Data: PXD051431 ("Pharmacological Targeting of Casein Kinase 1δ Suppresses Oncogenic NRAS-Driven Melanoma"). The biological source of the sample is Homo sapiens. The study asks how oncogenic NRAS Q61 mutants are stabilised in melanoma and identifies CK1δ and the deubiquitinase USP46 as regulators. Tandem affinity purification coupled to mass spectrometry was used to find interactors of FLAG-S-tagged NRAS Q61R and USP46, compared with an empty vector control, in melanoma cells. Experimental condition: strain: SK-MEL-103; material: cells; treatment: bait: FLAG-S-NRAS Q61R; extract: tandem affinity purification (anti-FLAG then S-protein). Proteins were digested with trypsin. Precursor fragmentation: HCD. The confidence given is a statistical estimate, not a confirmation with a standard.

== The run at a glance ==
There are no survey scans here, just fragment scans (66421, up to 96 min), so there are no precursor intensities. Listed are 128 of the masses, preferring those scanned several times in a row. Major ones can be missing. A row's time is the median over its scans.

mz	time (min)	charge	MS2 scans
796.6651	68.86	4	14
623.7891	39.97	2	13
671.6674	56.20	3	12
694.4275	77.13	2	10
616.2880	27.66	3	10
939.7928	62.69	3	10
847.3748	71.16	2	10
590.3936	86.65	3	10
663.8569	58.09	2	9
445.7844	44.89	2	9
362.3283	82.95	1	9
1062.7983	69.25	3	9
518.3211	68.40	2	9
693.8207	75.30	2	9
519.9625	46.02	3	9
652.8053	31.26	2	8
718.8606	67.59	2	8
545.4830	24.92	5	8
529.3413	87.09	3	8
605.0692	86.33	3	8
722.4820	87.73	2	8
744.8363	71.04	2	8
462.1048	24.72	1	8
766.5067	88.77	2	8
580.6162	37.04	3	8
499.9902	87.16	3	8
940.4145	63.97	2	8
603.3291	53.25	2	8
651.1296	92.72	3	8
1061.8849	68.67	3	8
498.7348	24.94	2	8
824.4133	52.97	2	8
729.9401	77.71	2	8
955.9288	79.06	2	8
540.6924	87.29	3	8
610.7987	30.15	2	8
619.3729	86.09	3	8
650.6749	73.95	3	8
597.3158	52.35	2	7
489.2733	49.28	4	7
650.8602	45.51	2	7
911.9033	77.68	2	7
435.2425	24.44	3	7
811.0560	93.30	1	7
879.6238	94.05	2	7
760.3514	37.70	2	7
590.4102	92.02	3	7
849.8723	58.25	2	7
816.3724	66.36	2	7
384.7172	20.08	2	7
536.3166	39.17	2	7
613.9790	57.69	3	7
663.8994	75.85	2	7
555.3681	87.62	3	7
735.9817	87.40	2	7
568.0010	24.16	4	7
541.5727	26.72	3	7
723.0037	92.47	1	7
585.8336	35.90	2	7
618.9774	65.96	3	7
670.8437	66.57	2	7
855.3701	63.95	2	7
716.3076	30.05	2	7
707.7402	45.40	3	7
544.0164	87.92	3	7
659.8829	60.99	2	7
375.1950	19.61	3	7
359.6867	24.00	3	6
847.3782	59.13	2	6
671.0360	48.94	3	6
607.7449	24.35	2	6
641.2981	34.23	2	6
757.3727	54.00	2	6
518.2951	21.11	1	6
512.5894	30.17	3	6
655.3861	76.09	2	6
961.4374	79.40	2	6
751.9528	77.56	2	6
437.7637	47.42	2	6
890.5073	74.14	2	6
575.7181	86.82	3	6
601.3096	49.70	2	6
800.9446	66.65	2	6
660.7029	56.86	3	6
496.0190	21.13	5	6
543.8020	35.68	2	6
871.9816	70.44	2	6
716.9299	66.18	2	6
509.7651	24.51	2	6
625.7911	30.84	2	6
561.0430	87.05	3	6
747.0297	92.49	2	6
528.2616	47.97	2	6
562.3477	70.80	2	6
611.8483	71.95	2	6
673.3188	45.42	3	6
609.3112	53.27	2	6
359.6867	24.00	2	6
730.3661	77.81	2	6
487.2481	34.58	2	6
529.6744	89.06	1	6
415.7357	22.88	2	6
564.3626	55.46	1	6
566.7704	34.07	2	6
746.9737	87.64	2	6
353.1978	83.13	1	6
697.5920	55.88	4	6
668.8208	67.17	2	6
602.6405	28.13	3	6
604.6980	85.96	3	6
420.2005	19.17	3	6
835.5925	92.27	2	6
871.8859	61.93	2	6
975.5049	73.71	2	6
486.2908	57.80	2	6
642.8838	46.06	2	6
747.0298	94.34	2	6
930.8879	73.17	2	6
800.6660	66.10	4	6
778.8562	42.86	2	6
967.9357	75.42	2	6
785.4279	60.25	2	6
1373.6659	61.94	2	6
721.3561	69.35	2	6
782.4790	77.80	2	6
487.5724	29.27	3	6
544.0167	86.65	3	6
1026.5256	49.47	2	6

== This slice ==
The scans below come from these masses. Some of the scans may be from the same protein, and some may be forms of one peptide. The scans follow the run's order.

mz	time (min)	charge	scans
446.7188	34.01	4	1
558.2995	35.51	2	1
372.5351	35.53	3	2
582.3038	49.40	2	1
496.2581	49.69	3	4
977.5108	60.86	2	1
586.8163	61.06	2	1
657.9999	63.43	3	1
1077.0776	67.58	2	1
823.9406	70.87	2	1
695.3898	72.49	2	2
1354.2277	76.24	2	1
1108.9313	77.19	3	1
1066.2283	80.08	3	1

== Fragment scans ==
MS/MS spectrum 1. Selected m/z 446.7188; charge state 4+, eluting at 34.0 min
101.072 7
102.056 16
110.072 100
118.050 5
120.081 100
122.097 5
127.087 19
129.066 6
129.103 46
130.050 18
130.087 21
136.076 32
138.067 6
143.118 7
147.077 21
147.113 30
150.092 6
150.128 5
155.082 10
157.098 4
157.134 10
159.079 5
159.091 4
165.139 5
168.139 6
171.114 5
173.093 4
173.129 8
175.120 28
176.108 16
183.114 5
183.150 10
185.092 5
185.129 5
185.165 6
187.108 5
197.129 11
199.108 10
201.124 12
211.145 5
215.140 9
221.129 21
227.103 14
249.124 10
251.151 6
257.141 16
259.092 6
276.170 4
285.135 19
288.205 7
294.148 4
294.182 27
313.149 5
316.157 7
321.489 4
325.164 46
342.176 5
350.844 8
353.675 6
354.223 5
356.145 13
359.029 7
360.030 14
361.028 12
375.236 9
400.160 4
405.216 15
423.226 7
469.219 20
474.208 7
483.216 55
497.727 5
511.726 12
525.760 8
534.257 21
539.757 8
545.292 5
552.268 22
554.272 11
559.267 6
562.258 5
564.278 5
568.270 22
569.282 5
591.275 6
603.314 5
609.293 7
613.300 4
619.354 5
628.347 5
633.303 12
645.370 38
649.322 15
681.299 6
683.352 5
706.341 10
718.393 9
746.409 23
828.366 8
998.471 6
What each peak is: 101.072 -> internal-GA-CO, 102.056 -> E immonium, 110.072 -> H immonium, 120.081 -> F immonium, 127.087 -> internal-GP-CO, 129.066 -> internal-GA, 129.103 -> y1-H2O, 130.087 -> y1-NH3, 143.118 -> internal-LG-CO, 147.113 -> y1, 155.082 -> internal-GP, 157.134 -> internal-AL-CO, 171.114 -> internal-LG, 185.129 -> internal-AL, 199.108 -> internal-PE-CO, 227.103 -> internal-PE, 257.141 -> a2, 259.092 -> internal-EE, 276.170 -> y2-H2O, 285.135 -> b2, 294.182 -> y2, 316.157 -> y5-H2O++, 325.164 -> y5++, 353.675 -> y6++, 356.145 -> internal-PEE, 400.160 -> b3, 405.216 -> y3-H2O, 423.226 -> y3, 474.208 -> b9-H2O++, 483.216 -> b9++, 534.257 -> y4-H2O, 539.757 -> b10++, 552.268 -> y4, 559.267 -> b11-H2O++, 568.270 -> b11++, 649.322 -> y5, 706.341 -> y6
Best hit: HFDKDHGGALGPEEFK
How sure: 0.99

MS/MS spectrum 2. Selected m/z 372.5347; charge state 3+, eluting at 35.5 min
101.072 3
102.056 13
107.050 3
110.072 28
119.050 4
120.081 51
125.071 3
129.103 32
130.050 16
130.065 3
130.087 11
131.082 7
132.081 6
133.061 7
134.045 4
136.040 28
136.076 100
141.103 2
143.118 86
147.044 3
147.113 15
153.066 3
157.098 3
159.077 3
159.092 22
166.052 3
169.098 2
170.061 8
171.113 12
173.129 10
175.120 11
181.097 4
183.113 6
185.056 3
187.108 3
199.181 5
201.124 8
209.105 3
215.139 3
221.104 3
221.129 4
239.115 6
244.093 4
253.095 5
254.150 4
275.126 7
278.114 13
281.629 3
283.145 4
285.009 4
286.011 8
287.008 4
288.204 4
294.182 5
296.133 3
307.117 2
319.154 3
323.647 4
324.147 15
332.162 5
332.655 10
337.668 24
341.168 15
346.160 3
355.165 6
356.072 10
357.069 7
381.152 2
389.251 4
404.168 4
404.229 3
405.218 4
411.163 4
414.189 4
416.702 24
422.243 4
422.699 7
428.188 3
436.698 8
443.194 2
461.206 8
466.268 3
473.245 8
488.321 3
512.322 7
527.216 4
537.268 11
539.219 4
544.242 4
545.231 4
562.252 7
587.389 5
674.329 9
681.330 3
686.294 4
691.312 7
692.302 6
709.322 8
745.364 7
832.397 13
What each peak is: 101.072 -> Q immonium, 110.072 -> H immonium, 120.081 -> F immonium, 129.103 -> y1-H2O, 130.087 -> y1-NH3, 143.118 -> a2, 147.113 -> y1, 171.113 -> b2, 294.182 -> y2, 337.668 -> y5++, 381.152 -> internal-HDQ, 404.229 -> y3-H2O, 405.218 -> y3-NH3, 411.163 -> internal-SAHD, 416.702 -> y7++, 422.243 -> y3, 473.245 -> y8++, 537.268 -> y4, 674.329 -> y5, 745.364 -> y6, 832.397 -> y7
Best hit: GLISAHDQFK
How sure: 0.99

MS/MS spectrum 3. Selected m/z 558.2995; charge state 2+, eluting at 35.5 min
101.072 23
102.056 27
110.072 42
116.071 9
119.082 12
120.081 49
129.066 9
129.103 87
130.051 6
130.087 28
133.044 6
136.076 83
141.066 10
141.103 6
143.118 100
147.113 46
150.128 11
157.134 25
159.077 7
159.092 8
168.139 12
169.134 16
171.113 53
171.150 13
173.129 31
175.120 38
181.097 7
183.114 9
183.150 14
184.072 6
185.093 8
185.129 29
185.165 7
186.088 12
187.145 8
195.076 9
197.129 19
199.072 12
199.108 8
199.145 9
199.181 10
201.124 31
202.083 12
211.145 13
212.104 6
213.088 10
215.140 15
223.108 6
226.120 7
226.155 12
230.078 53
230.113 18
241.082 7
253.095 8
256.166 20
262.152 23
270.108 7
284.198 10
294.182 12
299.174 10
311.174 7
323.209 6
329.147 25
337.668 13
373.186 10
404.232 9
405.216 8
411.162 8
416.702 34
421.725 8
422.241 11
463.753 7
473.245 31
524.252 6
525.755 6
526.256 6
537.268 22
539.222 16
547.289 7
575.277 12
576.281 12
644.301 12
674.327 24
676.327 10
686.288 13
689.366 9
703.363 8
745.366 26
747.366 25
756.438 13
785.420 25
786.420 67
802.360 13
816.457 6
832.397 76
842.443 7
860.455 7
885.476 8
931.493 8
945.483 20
Same neutral mass as scan 2, at another charge and at about the same time. Recurring here: scan 2's y3, y4, y5, y5++, y6, y7, y7++ and y8++.
What each peak is: 101.072 -> Q immonium, 110.072 -> H immonium, 120.081 -> F immonium, 129.103 -> y1-H2O, 130.087 -> y1-NH3, 143.118 -> a2, 147.113 -> y1, 171.113 -> b2, 284.198 -> b3, 294.182 -> y2, 337.668 -> y5++, 373.186 -> y6++, 404.232 -> y3-H2O, 405.216 -> y3-NH3, 411.162 -> internal-SAHD, 416.702 -> y7++, 422.241 -> y3, 473.245 -> y8++, 537.268 -> y4, 674.327 -> y5, 745.366 -> y6, 832.397 -> y7, 945.483 -> y8
Best hit: GLISAHDQFK
How sure: 0.99

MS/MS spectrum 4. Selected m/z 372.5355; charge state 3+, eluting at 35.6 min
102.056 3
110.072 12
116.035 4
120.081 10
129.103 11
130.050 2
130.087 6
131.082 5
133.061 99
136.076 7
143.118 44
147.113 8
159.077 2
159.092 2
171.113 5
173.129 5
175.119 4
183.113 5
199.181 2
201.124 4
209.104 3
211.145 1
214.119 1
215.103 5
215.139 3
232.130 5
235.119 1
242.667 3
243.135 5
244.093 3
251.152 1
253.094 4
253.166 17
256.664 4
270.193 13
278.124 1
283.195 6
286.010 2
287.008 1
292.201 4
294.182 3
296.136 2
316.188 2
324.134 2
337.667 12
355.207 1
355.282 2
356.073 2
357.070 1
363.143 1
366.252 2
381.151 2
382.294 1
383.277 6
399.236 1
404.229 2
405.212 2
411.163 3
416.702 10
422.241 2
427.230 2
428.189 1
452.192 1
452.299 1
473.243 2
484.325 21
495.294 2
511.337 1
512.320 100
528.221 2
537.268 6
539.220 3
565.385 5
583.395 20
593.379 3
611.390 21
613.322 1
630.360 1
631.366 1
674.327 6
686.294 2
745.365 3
Same neutral mass as scan 3, at another charge and at about the same time. The peaks in common include scan 3's y2, y3, y4, y5, y5++, y6, y7++ and y8++.
What each peak is: 110.072 -> H immonium, 120.081 -> F immonium, 129.103 -> y1-H2O, 130.087 -> y1-NH3, 143.118 -> a2, 147.113 -> y1, 171.113 -> b2, 278.124 -> internal-SAH-H2O, 294.182 -> y2, 296.136 -> internal-SAH, 337.667 -> y5++, 381.151 -> internal-HDQ, 404.229 -> y3-H2O, 405.212 -> y3-NH3, 411.163 -> internal-SAHD, 416.702 -> y7++, 422.241 -> y3, 452.192 -> internal-AHDQ, 473.243 -> y8++, 528.221 -> internal-HDQF, 537.268 -> y4, 674.327 -> y5, 745.365 -> y6
Best hit: GLISAHDQFK
How sure: 0.99

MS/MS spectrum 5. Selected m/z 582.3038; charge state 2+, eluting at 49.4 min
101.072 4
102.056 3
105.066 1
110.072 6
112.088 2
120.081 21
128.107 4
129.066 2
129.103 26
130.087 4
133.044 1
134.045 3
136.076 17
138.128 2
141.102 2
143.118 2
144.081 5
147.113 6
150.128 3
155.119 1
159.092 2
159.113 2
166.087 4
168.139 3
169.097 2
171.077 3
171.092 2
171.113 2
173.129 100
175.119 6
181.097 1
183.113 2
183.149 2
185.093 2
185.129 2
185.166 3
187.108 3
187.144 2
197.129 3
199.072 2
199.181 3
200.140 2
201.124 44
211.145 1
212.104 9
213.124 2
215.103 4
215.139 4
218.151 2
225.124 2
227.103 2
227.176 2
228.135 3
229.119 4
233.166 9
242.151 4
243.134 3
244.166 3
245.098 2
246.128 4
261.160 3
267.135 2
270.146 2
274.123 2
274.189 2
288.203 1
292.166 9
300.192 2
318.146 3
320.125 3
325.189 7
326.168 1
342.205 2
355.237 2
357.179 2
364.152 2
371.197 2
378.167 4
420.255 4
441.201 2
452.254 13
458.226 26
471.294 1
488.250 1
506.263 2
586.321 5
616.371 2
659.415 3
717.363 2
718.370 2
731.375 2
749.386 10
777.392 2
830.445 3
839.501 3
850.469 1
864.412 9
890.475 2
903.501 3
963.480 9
What each peak is: 134.045 -> y1, 136.076 -> Y immonium, 173.129 -> a2, 183.113 -> b2-H2O, 187.108 -> internal-VD-CO, 200.140 -> internal-NL-CO, 201.124 -> b2, 212.104 -> internal-PN, 215.103 -> internal-VD, 228.135 -> internal-NL, 229.119 -> y2-H2O, 292.166 -> internal-YK, 300.192 -> b3, 325.189 -> internal-PNL, 378.167 -> internal-VDY, 441.201 -> y4-NH3, 458.226 -> y4, 506.263 -> internal-VDYK, 586.321 -> y5, 731.375 -> y6-H2O, 749.386 -> y6, 864.412 -> y7, 963.480 -> y8
Best hit: SIVDYKPNLD
How sure: 0.99

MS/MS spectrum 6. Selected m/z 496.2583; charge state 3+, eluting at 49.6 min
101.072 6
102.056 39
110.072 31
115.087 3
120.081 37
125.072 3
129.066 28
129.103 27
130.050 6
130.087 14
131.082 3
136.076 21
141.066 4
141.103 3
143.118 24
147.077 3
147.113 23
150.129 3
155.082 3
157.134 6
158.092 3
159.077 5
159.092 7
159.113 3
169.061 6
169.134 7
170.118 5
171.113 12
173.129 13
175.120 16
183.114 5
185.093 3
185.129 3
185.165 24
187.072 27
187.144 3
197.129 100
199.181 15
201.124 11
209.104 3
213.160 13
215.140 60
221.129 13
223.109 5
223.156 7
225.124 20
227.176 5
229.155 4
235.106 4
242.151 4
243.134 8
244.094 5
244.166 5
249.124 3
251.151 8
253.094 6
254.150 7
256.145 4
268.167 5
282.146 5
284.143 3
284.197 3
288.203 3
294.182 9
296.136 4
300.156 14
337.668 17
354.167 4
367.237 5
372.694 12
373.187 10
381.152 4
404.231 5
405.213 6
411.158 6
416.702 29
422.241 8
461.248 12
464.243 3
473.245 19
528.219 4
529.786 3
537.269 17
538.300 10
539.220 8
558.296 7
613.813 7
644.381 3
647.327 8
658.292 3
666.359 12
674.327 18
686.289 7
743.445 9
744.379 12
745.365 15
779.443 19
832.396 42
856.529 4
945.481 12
Relative to scan 4, this peptide measures about 371.17 Da heavier. Recurring here: that scan's y2, y3, y4, y5, y5++, y6, y7++ and y8++.
What each peak is: 101.072 -> Q immonium, 102.056 -> a1, 110.072 -> H immonium, 120.081 -> F immonium, 129.103 -> y1-H2O, 130.087 -> y1-NH3, 131.082 -> internal-SA-CO, 141.066 -> internal-SA-H2O, 143.118 -> internal-GL-CO, 147.113 -> y1, 159.077 -> internal-SA, 169.061 -> internal-EG-H2O, 171.113 -> internal-GL, 173.129 -> internal-IS-CO, 183.114 -> internal-IS-H2O, 187.072 -> internal-EG, 199.181 -> internal-LI-CO, 201.124 -> internal-IS, 209.104 -> internal-AH, 215.140 -> a2, 225.124 -> b2-H2O, 227.176 -> internal-LI, 243.134 -> b2, 244.094 -> internal-DQ, 253.094 -> internal-HD, 282.146 -> internal-IEG-H2O, 284.197 -> internal-GLI, 294.182 -> y2, 296.136 -> internal-SAH, 300.156 -> internal-IEG, 337.668 -> y5++, 354.167 -> b3-H2O, 373.187 -> y6++, 381.152 -> internal-HDQ, 404.231 -> y3-H2O, 405.213 -> y3-NH3, 416.702 -> y7++, 422.241 -> y3, 464.243 -> y8-H2O++, 473.245 -> y8++, 528.219 -> internal-HDQF, 529.786 -> y9++, 537.269 -> y4, 558.296 -> y10++, 613.813 -> y11-H2O++, 674.327 -> y5, 745.365 -> y6, 832.396 -> y7, 945.481 -> y8
Best hit: EIEGLISAHDQFK
How sure: 0.99

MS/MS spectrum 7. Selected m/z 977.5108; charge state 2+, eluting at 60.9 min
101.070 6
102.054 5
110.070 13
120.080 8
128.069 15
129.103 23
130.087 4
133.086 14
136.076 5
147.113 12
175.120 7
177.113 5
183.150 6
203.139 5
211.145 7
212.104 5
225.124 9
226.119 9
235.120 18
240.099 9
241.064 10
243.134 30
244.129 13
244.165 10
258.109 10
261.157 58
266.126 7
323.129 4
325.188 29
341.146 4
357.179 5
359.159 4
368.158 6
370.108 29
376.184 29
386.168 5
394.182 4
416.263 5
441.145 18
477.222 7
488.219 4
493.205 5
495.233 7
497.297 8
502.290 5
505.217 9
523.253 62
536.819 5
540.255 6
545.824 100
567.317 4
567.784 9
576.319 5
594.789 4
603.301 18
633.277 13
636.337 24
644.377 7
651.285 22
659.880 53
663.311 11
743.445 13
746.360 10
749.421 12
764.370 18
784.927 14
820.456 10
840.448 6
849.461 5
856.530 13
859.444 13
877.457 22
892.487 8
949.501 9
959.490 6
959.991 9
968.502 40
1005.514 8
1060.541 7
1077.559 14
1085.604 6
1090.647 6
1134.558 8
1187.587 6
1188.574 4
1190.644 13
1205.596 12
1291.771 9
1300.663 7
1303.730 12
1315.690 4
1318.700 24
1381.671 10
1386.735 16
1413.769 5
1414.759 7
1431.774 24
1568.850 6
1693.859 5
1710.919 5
What each peak is: 101.070 -> Q immonium, 102.054 -> a1, 110.070 -> H immonium, 120.080 -> F immonium, 129.103 -> y1-H2O, 130.087 -> y1-NH3, 147.113 -> y1, 240.099 -> b2-H2O, 244.129 -> y2-NH3, 258.109 -> b2, 261.157 -> y2, 266.126 -> internal-QH, 359.159 -> y3-NH3, 368.158 -> b3-H2O, 376.184 -> y3, 386.168 -> b3, 394.182 -> internal-QQH, 505.217 -> b4-H2O, 523.253 -> y4, 567.784 -> b9++, 594.789 -> b10-NH3++, 603.301 -> b10++, 633.277 -> b5-H2O, 636.337 -> y5, 651.285 -> b5, 746.360 -> b6-H2O, 749.421 -> y6, 764.370 -> b6, 784.927 -> y13++, 820.456 -> y7, 840.448 -> y14-NH3++, 849.461 -> a7, 859.444 -> b7-H2O, 877.457 -> b7, 949.501 -> y8, 968.502 -> parent-H2O++, 1005.514 -> b8, 1060.541 -> y9-NH3, 1077.559 -> y9, 1134.558 -> b9, 1187.587 -> b10-H2O, 1188.574 -> b10-NH3, 1190.644 -> y10, 1205.596 -> b10, 1300.663 -> b11-H2O, 1303.730 -> y11, 1431.774 -> b12, 1568.850 -> y13, 1693.859 -> b14
Best hit: EQQHQLIQEALIFDNK
How sure: 0.99

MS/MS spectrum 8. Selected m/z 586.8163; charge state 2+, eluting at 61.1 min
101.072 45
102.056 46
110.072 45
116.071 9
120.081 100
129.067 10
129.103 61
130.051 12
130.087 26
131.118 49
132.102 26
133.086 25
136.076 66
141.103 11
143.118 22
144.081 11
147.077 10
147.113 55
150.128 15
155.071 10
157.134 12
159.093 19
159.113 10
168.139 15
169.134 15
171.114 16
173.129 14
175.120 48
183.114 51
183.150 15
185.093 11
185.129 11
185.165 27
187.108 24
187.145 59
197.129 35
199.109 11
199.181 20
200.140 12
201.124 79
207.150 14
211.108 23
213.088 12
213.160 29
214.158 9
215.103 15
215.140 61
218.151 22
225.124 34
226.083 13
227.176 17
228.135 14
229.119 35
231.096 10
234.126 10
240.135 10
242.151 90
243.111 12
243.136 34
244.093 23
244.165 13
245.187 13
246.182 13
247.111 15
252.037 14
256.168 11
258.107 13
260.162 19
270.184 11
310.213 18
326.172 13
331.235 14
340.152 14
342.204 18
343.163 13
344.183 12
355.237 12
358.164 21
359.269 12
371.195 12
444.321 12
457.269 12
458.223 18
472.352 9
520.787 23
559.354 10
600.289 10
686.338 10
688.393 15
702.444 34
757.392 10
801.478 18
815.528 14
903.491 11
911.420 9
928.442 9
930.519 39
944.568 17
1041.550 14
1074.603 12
What each peak is: 101.072 -> Q immonium, 102.056 -> E immonium, 132.102 -> y1, 187.145 -> a2, 197.129 -> b2-H2O, 215.140 -> b2, 227.176 -> y2-H2O, 245.187 -> y2, 355.237 -> y3-H2O, 458.223 -> b4, 686.338 -> b6, 911.420 -> b8-NH3, 928.442 -> b8
Best hit: TINEVENQIL
How sure: 0.75
Competing matches: something unlisted [0.25]

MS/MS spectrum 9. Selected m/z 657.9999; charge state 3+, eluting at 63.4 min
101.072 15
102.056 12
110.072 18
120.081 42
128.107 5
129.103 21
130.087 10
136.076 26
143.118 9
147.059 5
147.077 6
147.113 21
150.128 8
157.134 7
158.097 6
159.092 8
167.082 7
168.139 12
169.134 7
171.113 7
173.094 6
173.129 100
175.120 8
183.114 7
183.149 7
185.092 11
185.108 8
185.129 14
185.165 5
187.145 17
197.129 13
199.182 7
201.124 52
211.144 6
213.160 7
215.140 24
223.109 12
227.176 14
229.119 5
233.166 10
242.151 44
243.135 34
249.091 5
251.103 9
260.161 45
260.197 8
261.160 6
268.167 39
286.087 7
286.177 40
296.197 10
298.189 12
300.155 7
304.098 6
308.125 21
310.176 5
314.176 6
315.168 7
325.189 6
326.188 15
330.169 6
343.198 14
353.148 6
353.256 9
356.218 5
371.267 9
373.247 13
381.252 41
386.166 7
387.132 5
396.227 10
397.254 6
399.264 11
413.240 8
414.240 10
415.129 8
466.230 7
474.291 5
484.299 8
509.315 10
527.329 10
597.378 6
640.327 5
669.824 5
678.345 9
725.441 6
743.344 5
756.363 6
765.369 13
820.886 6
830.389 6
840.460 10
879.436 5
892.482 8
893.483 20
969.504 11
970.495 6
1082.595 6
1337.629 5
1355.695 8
What each peak is: 101.072 -> Q immonium, 102.056 -> E immonium, 110.072 -> H immonium, 129.103 -> y1-H2O, 130.087 -> y1-NH3, 147.113 -> y1, 173.129 -> a2, 183.114 -> b2-H2O, 201.124 -> b2, 260.197 -> y2, 296.197 -> b3-H2O, 300.155 -> internal-GT(fo)L, 330.169 -> internal-SIE, 397.254 -> y3, 597.378 -> y5, 725.441 -> y6, 743.344 -> b7-H2O, 756.363 -> y13-H2O++, 765.369 -> y13++, 820.886 -> y14-H2O++, 840.460 -> y7, 969.504 -> y8, 1082.595 -> y9
Best hit: ISIEM(ox)NGT(fo)LEDQLSHLK
How sure: 0.85
Competing matches: something unlisted [0.15]

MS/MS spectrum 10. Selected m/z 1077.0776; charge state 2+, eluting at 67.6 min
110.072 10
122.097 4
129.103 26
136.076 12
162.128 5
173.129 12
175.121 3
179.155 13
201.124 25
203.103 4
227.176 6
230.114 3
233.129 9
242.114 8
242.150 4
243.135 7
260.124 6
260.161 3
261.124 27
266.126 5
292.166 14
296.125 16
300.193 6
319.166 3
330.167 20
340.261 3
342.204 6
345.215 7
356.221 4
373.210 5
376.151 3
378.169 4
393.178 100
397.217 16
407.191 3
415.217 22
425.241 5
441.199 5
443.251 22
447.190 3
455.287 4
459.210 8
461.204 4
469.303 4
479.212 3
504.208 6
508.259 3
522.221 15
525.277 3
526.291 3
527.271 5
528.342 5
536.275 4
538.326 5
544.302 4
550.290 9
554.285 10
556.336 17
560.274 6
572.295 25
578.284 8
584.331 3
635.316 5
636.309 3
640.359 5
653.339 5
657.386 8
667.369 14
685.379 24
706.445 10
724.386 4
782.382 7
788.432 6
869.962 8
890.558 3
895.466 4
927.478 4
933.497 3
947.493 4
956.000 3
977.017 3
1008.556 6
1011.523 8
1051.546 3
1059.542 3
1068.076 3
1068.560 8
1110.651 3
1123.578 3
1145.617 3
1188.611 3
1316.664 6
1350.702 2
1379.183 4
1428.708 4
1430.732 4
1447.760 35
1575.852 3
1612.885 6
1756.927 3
Relative to scan 5, the neutral mass is about 989.55 Da heavier. Recurring here: that scan's b2 and b3. Shifted by that mass: scan 5's y1 to 1123.578 (y9 here), y4 to 1447.760 (y12 here), y5 to 1575.852 (y13 here).
What each peak is: 110.072 -> H immonium, 136.076 -> Y immonium, 173.129 -> a2, 201.124 -> b2, 242.150 -> y2-H2O, 243.135 -> y2-NH3, 260.161 -> y2, 300.193 -> b3, 342.204 -> internal-LDL, 356.221 -> internal-LLE, 378.169 -> internal-VDY, 397.217 -> y3, 407.191 -> internal-DYK, 415.217 -> b4, 455.287 -> internal-LDLL, 525.277 -> y4, 550.290 -> a5, 560.274 -> b5-H2O, 578.284 -> b5, 636.309 -> y5-NH3, 653.339 -> y5, 724.386 -> y12++, 782.382 -> y6, 788.432 -> y13++, 869.962 -> y14++, 895.466 -> y7, 927.478 -> y15++, 947.493 -> b16++, 977.017 -> y16++, 1008.556 -> y8, 1011.523 -> b17++, 1068.560 -> parent-NH3++, 1123.578 -> y9, 1350.702 -> y11, 1430.732 -> y12-NH3, 1447.760 -> y12, 1575.852 -> y13, 1756.927 -> b15
Best hit: SIVDYKPNLDLLEQQHQL
How sure: 0.99

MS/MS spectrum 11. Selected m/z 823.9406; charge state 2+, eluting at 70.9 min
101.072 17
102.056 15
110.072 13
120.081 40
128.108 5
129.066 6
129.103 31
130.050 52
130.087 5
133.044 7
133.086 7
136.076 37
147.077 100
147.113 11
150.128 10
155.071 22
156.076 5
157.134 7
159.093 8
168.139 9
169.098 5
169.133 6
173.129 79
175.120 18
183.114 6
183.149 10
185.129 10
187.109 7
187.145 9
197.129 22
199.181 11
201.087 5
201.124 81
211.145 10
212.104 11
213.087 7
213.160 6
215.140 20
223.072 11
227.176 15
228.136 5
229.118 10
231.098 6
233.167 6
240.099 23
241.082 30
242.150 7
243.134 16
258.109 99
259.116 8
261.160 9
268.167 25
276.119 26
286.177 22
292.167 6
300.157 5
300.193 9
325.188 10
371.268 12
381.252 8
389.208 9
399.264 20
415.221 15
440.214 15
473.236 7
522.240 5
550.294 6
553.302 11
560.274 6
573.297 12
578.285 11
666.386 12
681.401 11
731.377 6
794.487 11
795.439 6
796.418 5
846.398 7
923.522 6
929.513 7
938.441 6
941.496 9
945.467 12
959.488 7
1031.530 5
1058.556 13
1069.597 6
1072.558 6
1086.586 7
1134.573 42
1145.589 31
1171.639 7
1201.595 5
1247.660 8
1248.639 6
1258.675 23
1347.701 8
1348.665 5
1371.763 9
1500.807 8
Against scan 5, the neutral mass is about 483.27 Da heavier. The peaks in common include scan 5's b2 and b3. Shifted by that mass: that scan's y4 to 941.496 (y8 here), y5 to 1069.597 (y9 here), y7 to 1347.701 (y11 here).
What each peak is: 101.072 -> Q immonium, 102.056 -> E immonium, 129.066 -> y1-H2O, 130.050 -> y1-NH3, 136.076 -> Y immonium, 147.077 -> y1, 173.129 -> a2, 183.114 -> b2-H2O, 199.181 -> internal-LL-CO, 201.124 -> b2, 212.104 -> internal-PN, 213.160 -> internal-IV, 215.140 -> internal-LE-CO, 227.176 -> internal-LL, 228.136 -> internal-NL, 229.118 -> internal-LD, 243.134 -> internal-LE, 258.109 -> y2-H2O, 276.119 -> y2, 292.167 -> internal-YK, 300.193 -> b3, 325.188 -> internal-PNL, 389.208 -> y3, 415.221 -> b4, 440.214 -> internal-PNLD, 550.294 -> a5, 553.302 -> internal-PNLDL, 560.274 -> b5-H2O, 573.297 -> b10++, 578.285 -> b5, 666.386 -> internal-PNLDLL, 941.496 -> y8, 1069.597 -> y9, 1145.589 -> b10, 1258.675 -> b11, 1347.701 -> y11, 1371.763 -> b12, 1500.807 -> b13
Best hit: SIVDYKPNLDLLEQ
How sure: 0.99

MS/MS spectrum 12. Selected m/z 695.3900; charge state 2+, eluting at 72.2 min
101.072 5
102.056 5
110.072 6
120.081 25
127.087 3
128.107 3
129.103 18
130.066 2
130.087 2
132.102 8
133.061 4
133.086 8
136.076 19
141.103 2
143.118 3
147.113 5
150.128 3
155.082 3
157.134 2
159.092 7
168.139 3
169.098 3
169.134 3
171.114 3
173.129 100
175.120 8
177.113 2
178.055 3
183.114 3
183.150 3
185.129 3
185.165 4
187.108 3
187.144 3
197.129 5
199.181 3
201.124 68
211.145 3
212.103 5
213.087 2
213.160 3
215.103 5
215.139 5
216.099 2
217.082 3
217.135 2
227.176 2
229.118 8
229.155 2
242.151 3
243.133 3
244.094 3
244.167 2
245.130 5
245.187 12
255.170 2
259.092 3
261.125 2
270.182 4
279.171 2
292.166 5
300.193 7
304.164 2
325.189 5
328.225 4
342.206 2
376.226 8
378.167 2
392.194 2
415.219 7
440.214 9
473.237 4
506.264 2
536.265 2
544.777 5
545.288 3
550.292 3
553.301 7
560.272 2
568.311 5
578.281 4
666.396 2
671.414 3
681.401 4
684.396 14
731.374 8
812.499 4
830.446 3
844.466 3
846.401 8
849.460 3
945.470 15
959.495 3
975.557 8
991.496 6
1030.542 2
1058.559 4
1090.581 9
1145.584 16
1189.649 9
Against scan 5, this peptide measures about 226.17 Da heavier. Shared peaks include scan 5's b2 and b3. Moved by the same mass: that scan's y4 to 684.396 (y6 here), y6 to 975.557 (y8 here), y7 to 1090.581 (y9 here), y8 to 1189.649 (y10 here).
What each peak is: 132.102 -> y1, 136.076 -> Y immonium, 173.129 -> a2, 183.114 -> b2-H2O, 185.165 -> internal-IV-CO, 187.108 -> internal-VD-CO, 201.124 -> b2, 212.103 -> internal-PN, 213.160 -> internal-IV, 215.103 -> internal-VD, 227.176 -> y2-H2O, 229.118 -> internal-LD, 245.187 -> y2, 292.166 -> internal-YK, 300.193 -> b3, 325.189 -> internal-PNL, 342.206 -> y3-H2O, 378.167 -> internal-VDY, 415.219 -> b4, 440.214 -> internal-PNLD, 506.264 -> internal-VDYK, 550.292 -> a5, 553.301 -> internal-PNLDL, 560.272 -> b5-H2O, 578.281 -> b5, 684.396 -> y6, 975.557 -> y8, 1090.581 -> y9, 1145.584 -> b10, 1189.649 -> y10
Best hit: SIVDYKPNLDLL
How sure: 0.99

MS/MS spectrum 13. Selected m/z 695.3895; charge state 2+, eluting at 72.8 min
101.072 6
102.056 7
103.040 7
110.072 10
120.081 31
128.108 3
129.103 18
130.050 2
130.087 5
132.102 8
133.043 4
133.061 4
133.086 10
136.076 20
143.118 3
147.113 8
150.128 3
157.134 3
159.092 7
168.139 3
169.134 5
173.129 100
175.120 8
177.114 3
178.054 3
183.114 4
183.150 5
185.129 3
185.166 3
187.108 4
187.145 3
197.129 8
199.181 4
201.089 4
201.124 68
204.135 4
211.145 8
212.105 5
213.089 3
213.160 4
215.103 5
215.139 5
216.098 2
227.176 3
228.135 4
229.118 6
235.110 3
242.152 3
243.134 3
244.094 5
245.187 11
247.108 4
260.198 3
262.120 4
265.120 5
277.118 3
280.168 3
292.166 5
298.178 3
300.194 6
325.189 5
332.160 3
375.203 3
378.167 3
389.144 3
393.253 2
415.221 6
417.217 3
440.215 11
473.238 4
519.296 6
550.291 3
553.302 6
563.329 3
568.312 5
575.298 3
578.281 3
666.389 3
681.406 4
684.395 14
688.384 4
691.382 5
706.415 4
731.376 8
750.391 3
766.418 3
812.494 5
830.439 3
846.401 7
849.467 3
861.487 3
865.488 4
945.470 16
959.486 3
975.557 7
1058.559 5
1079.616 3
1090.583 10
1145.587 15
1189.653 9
Same precursor as scan 12. Shared peaks include scan 12's b5, b10, y1, y2, y6, y8, y9 and y10.
What each peak is: 132.102 -> y1, 136.076 -> Y immonium, 173.129 -> a2, 183.114 -> b2-H2O, 185.166 -> internal-IV-CO, 187.108 -> internal-VD-CO, 201.124 -> b2, 212.105 -> internal-PN, 213.160 -> internal-IV, 215.103 -> internal-VD, 227.176 -> y2-H2O, 228.135 -> internal-NL, 229.118 -> internal-LD, 245.187 -> y2, 292.166 -> internal-YK, 300.194 -> b3, 325.189 -> internal-PNL, 378.167 -> internal-VDY, 415.221 -> b4, 440.215 -> internal-PNLD, 550.291 -> a5, 553.302 -> internal-PNLDL, 578.281 -> b5, 666.389 -> y6-H2O, 684.395 -> y6, 812.494 -> y7, 975.557 -> y8, 1090.583 -> y9, 1145.587 -> b10, 1189.653 -> y10
Best hit: SIVDYKPNLDLL
How sure: 0.99

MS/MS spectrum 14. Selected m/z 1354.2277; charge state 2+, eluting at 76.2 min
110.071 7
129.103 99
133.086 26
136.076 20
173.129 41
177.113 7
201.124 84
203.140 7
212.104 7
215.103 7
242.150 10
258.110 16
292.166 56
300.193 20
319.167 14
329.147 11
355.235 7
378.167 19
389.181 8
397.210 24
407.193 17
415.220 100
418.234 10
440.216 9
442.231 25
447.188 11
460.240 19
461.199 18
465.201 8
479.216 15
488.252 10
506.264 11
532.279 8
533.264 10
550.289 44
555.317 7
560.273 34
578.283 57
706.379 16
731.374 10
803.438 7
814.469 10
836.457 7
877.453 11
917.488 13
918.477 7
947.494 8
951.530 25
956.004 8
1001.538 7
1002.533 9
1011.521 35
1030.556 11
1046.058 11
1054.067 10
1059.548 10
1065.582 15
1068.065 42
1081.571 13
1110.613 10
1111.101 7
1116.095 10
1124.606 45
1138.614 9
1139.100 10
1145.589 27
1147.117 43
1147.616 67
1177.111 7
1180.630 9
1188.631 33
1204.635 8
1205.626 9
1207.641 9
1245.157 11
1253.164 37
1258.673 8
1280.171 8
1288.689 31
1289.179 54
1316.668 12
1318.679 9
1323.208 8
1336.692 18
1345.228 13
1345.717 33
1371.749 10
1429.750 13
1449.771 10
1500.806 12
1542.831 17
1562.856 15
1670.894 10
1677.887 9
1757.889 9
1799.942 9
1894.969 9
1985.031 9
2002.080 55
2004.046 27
Against scan 10, this peptide measures about 554.30 Da heavier. Recurring here: scan 10's b2, b3, b4, b5, b16++ and b17++. Moved by the same mass: scan 10's y2 to 814.469 (y7 here), y3 to 951.530 (y8 here), y5 to 1207.641 (y10 here), y6 to 1336.692 (y11 here), y7 to 1449.771 (y12 here).
What each peak is: 110.071 -> H immonium, 136.076 -> Y immonium, 173.129 -> a2, 201.124 -> b2, 203.140 -> y2, 212.104 -> internal-PN, 215.103 -> internal-VD, 242.150 -> internal-QL, 258.110 -> internal-EQ, 292.166 -> internal-YK, 300.193 -> b3, 329.147 -> internal-QEA, 355.235 -> internal-QLI, 378.167 -> internal-VDY, 397.210 -> b4-H2O, 407.193 -> internal-DYK, 415.220 -> b4, 440.216 -> internal-PNLD, 442.231 -> y4-H2O, 460.240 -> y4, 506.264 -> internal-VDYK, 550.289 -> a5, 555.317 -> y5-H2O, 560.273 -> b5-H2O, 578.283 -> b5, 706.379 -> b6, 803.438 -> b7, 814.469 -> y7, 947.494 -> b16++, 951.530 -> y8, 1001.538 -> y17++, 1011.521 -> b17++, 1030.556 -> b9, 1059.548 -> b18-NH3++, 1065.582 -> y18++, 1068.065 -> b18++, 1116.095 -> b19-NH3++, 1124.606 -> b19++, 1138.614 -> y19-NH3++, 1145.589 -> b10, 1147.117 -> y19++, 1147.616 -> y19++ iso1, 1188.631 -> b20++, 1204.635 -> y20++, 1207.641 -> y10, 1245.157 -> y21-H2O++, 1253.164 -> b21++, 1258.673 -> b11, 1280.171 -> b22-NH3++, 1318.679 -> y11-H2O, 1336.692 -> y11, 1345.228 -> parent-H2O++, 1345.717 -> parent-NH3++, 1371.749 -> b12, 1449.771 -> y12, 1500.806 -> b13, 1562.856 -> y13, 1677.887 -> y14, 1985.031 -> y17-NH3, 2002.080 -> y17
Best hit: SIVDYKPNLDLLEQQHQLIQEAL
How sure: 0.99

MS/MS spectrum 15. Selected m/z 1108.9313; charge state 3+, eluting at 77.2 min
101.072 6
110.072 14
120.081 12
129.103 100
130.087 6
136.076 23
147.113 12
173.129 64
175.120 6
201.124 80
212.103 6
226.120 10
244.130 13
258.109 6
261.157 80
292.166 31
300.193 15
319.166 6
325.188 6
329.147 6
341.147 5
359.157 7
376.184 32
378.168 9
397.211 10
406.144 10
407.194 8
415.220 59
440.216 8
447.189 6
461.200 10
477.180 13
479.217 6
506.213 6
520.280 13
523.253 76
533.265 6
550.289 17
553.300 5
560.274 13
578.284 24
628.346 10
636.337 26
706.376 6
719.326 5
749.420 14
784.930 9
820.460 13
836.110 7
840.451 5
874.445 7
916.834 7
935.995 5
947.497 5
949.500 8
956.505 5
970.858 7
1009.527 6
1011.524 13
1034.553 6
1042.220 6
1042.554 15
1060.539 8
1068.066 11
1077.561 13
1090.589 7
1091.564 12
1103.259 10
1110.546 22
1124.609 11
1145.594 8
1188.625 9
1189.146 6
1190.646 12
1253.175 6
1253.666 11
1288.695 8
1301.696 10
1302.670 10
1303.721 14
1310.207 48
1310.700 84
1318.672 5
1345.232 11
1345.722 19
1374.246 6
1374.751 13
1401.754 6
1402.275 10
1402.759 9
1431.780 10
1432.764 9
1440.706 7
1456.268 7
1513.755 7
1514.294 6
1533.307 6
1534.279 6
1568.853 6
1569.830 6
Against scan 14, the neutral mass is about 617.33 Da heavier. Shared peaks include scan 14's b5, b6, b10, b16++, b17++, b18++, b19++ and b20++. Moved by the same mass, divided by the ion's charge: that scan's y2 to 820.460 (y7 here), y4 to 1077.561 (y9 here), y7 to 1431.780 (y12 here), y8 to 1568.853 (y13 here), y17++ to 1310.207 (y22++ here).
What each peak is: 101.072 -> Q immonium, 110.072 -> H immonium, 120.081 -> F immonium, 129.103 -> y1-H2O, 130.087 -> y1-NH3, 136.076 -> Y immonium, 147.113 -> y1, 173.129 -> a2, 201.124 -> b2, 212.103 -> internal-PN, 244.130 -> y2-NH3, 258.109 -> internal-EQ, 261.157 -> y2, 292.166 -> internal-YK, 300.193 -> b3, 325.188 -> internal-PNL, 329.147 -> internal-QEA, 359.157 -> y3-NH3, 376.184 -> y3, 378.168 -> internal-VDY, 397.211 -> b4-H2O, 407.194 -> internal-DYK, 415.220 -> b4, 440.216 -> internal-PNLD, 523.253 -> y4, 550.289 -> a5, 553.300 -> internal-PNLDL, 560.274 -> b5-H2O, 578.284 -> b5, 636.337 -> y5, 706.376 -> b6, 749.420 -> y6, 784.930 -> y13++, 820.460 -> y7, 840.451 -> y14-NH3++, 947.497 -> b16++, 949.500 -> y8, 1011.524 -> b17++, 1042.220 -> y26+++, 1042.554 -> y26+++ iso1, 1060.539 -> y9-NH3, 1068.066 -> b18++, 1077.561 -> y9, 1090.589 -> y18++, 1103.259 -> parent-NH3+++, 1124.609 -> b19++, 1145.594 -> b10, 1188.625 -> b20++, 1190.646 -> y10, 1301.696 -> y22-NH3++, 1303.721 -> y11, 1310.207 -> y22++, 1310.700 -> y22++ iso1, 1345.232 -> b23++, 1374.246 -> y23++, 1374.751 -> y23++ iso1, 1401.754 -> b24++, 1431.780 -> y12, 1568.853 -> y13
Best hit: SIVDYKPNLDLLEQQHQLIQEALIFDNK
How sure: 0.99

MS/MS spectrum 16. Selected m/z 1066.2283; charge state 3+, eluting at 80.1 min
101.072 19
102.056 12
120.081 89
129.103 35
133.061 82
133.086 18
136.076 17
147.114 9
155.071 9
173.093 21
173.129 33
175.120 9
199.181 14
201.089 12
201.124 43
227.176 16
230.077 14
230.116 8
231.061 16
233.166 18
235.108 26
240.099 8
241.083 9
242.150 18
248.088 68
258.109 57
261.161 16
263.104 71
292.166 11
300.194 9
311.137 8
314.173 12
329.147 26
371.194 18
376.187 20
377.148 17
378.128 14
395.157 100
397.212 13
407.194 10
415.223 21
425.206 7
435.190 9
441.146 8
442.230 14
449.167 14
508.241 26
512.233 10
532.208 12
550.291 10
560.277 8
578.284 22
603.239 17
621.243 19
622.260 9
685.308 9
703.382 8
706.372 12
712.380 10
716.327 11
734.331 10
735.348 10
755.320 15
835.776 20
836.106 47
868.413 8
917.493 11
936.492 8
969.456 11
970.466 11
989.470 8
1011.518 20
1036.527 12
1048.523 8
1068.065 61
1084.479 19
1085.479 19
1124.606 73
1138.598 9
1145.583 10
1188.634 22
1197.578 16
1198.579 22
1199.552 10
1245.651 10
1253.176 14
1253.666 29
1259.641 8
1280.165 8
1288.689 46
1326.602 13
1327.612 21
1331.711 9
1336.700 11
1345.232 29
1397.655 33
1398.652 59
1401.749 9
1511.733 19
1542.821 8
Compared with scan 15, the neutral mass is about 128.11 Da lighter. The peaks in common include that scan's b6, b10, b17++, b18++, b19++, b20++, b23++ and b24++. Moved by the same mass: that scan's y5 to 508.241 (y4 here).
What each peak is: 101.072 -> Q immonium, 102.056 -> E immonium, 120.081 -> F immonium, 133.061 -> y1, 136.076 -> Y immonium, 173.093 -> internal-EA-CO, 173.129 -> a2, 199.181 -> internal-LL-CO, 201.089 -> internal-EA, 201.124 -> b2, 227.176 -> internal-LL, 230.077 -> y2-H2O, 230.116 -> internal-EQ-CO, 231.061 -> y2-NH3, 233.166 -> internal-IF-CO, 235.108 -> internal-FD-CO, 240.099 -> internal-EQ-H2O, 242.150 -> internal-QL, 248.088 -> y2, 258.109 -> internal-EQ, 261.161 -> internal-IF, 263.104 -> internal-FD, 292.166 -> internal-YK, 300.194 -> b3, 311.137 -> internal-QEA-H2O, 314.173 -> internal-EAL, 329.147 -> internal-QEA, 371.194 -> internal-LEQ, 376.187 -> internal-IFD, 377.148 -> y3-H2O, 378.128 -> y3-NH3, 395.157 -> y3, 397.212 -> b4-H2O, 407.194 -> internal-DYK, 415.223 -> b4, 442.230 -> internal-IQEA, 508.241 -> y4, 550.291 -> a5, 560.277 -> b5-H2O, 578.284 -> b5, 706.372 -> b6, 1011.518 -> b17++, 1068.065 -> b18++, 1124.606 -> b19++, 1145.583 -> b10, 1188.634 -> b20++, 1253.176 -> b21++, 1280.165 -> b22-NH3++, 1288.689 -> b22++, 1336.700 -> b23-NH3++, 1345.232 -> b23++, 1401.749 -> b24++
Best hit: SIVDYKPNLDLLEQQHQLIQEALIFDN
How sure: 0.99

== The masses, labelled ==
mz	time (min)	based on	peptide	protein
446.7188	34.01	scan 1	HFDKDHGGALGPEEFK	ACTN4
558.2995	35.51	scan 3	GLISAHDQFK	ACTN4
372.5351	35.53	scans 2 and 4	GLISAHDQFK	ACTN4
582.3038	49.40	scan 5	SIVDYKPNLD	ACTN4
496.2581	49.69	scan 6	EIEGLISAHDQFK	ACTN4
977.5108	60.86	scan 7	EQQHQLIQEALIFDNK	ACTN4
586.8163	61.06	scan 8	TINEVENQIL (uncertain)	ACTN4 (or a close relative), if the peptide is right
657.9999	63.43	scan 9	ISIEM(ox)NGT(fo)LEDQLSHLK	ACTN4
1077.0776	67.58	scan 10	SIVDYKPNLDLLEQQHQL	ACTN4
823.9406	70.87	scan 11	SIVDYKPNLDLLEQ	ACTN4
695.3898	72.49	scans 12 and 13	SIVDYKPNLDLL	ACTN4
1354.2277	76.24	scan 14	SIVDYKPNLDLLEQQHQLIQEAL	ACTN4
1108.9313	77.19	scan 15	SIVDYKPNLDLLEQQHQLIQEALIFDNK	ACTN4
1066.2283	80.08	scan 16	SIVDYKPNLDLLEQQHQLIQEALIFDN	ACTN4

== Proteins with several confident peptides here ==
- Scans 1, 2, 3, 4, 5, 6, 7, 9, 10, 11, 12, 13, 14, 15 and 16: 12 peptides of Alpha-actinin-4 (ACTN4, O43707). These scans cover residues 562-574, 675-691, 696-723 and 776-791 of its 911 residues. Scan 8 may belong here too.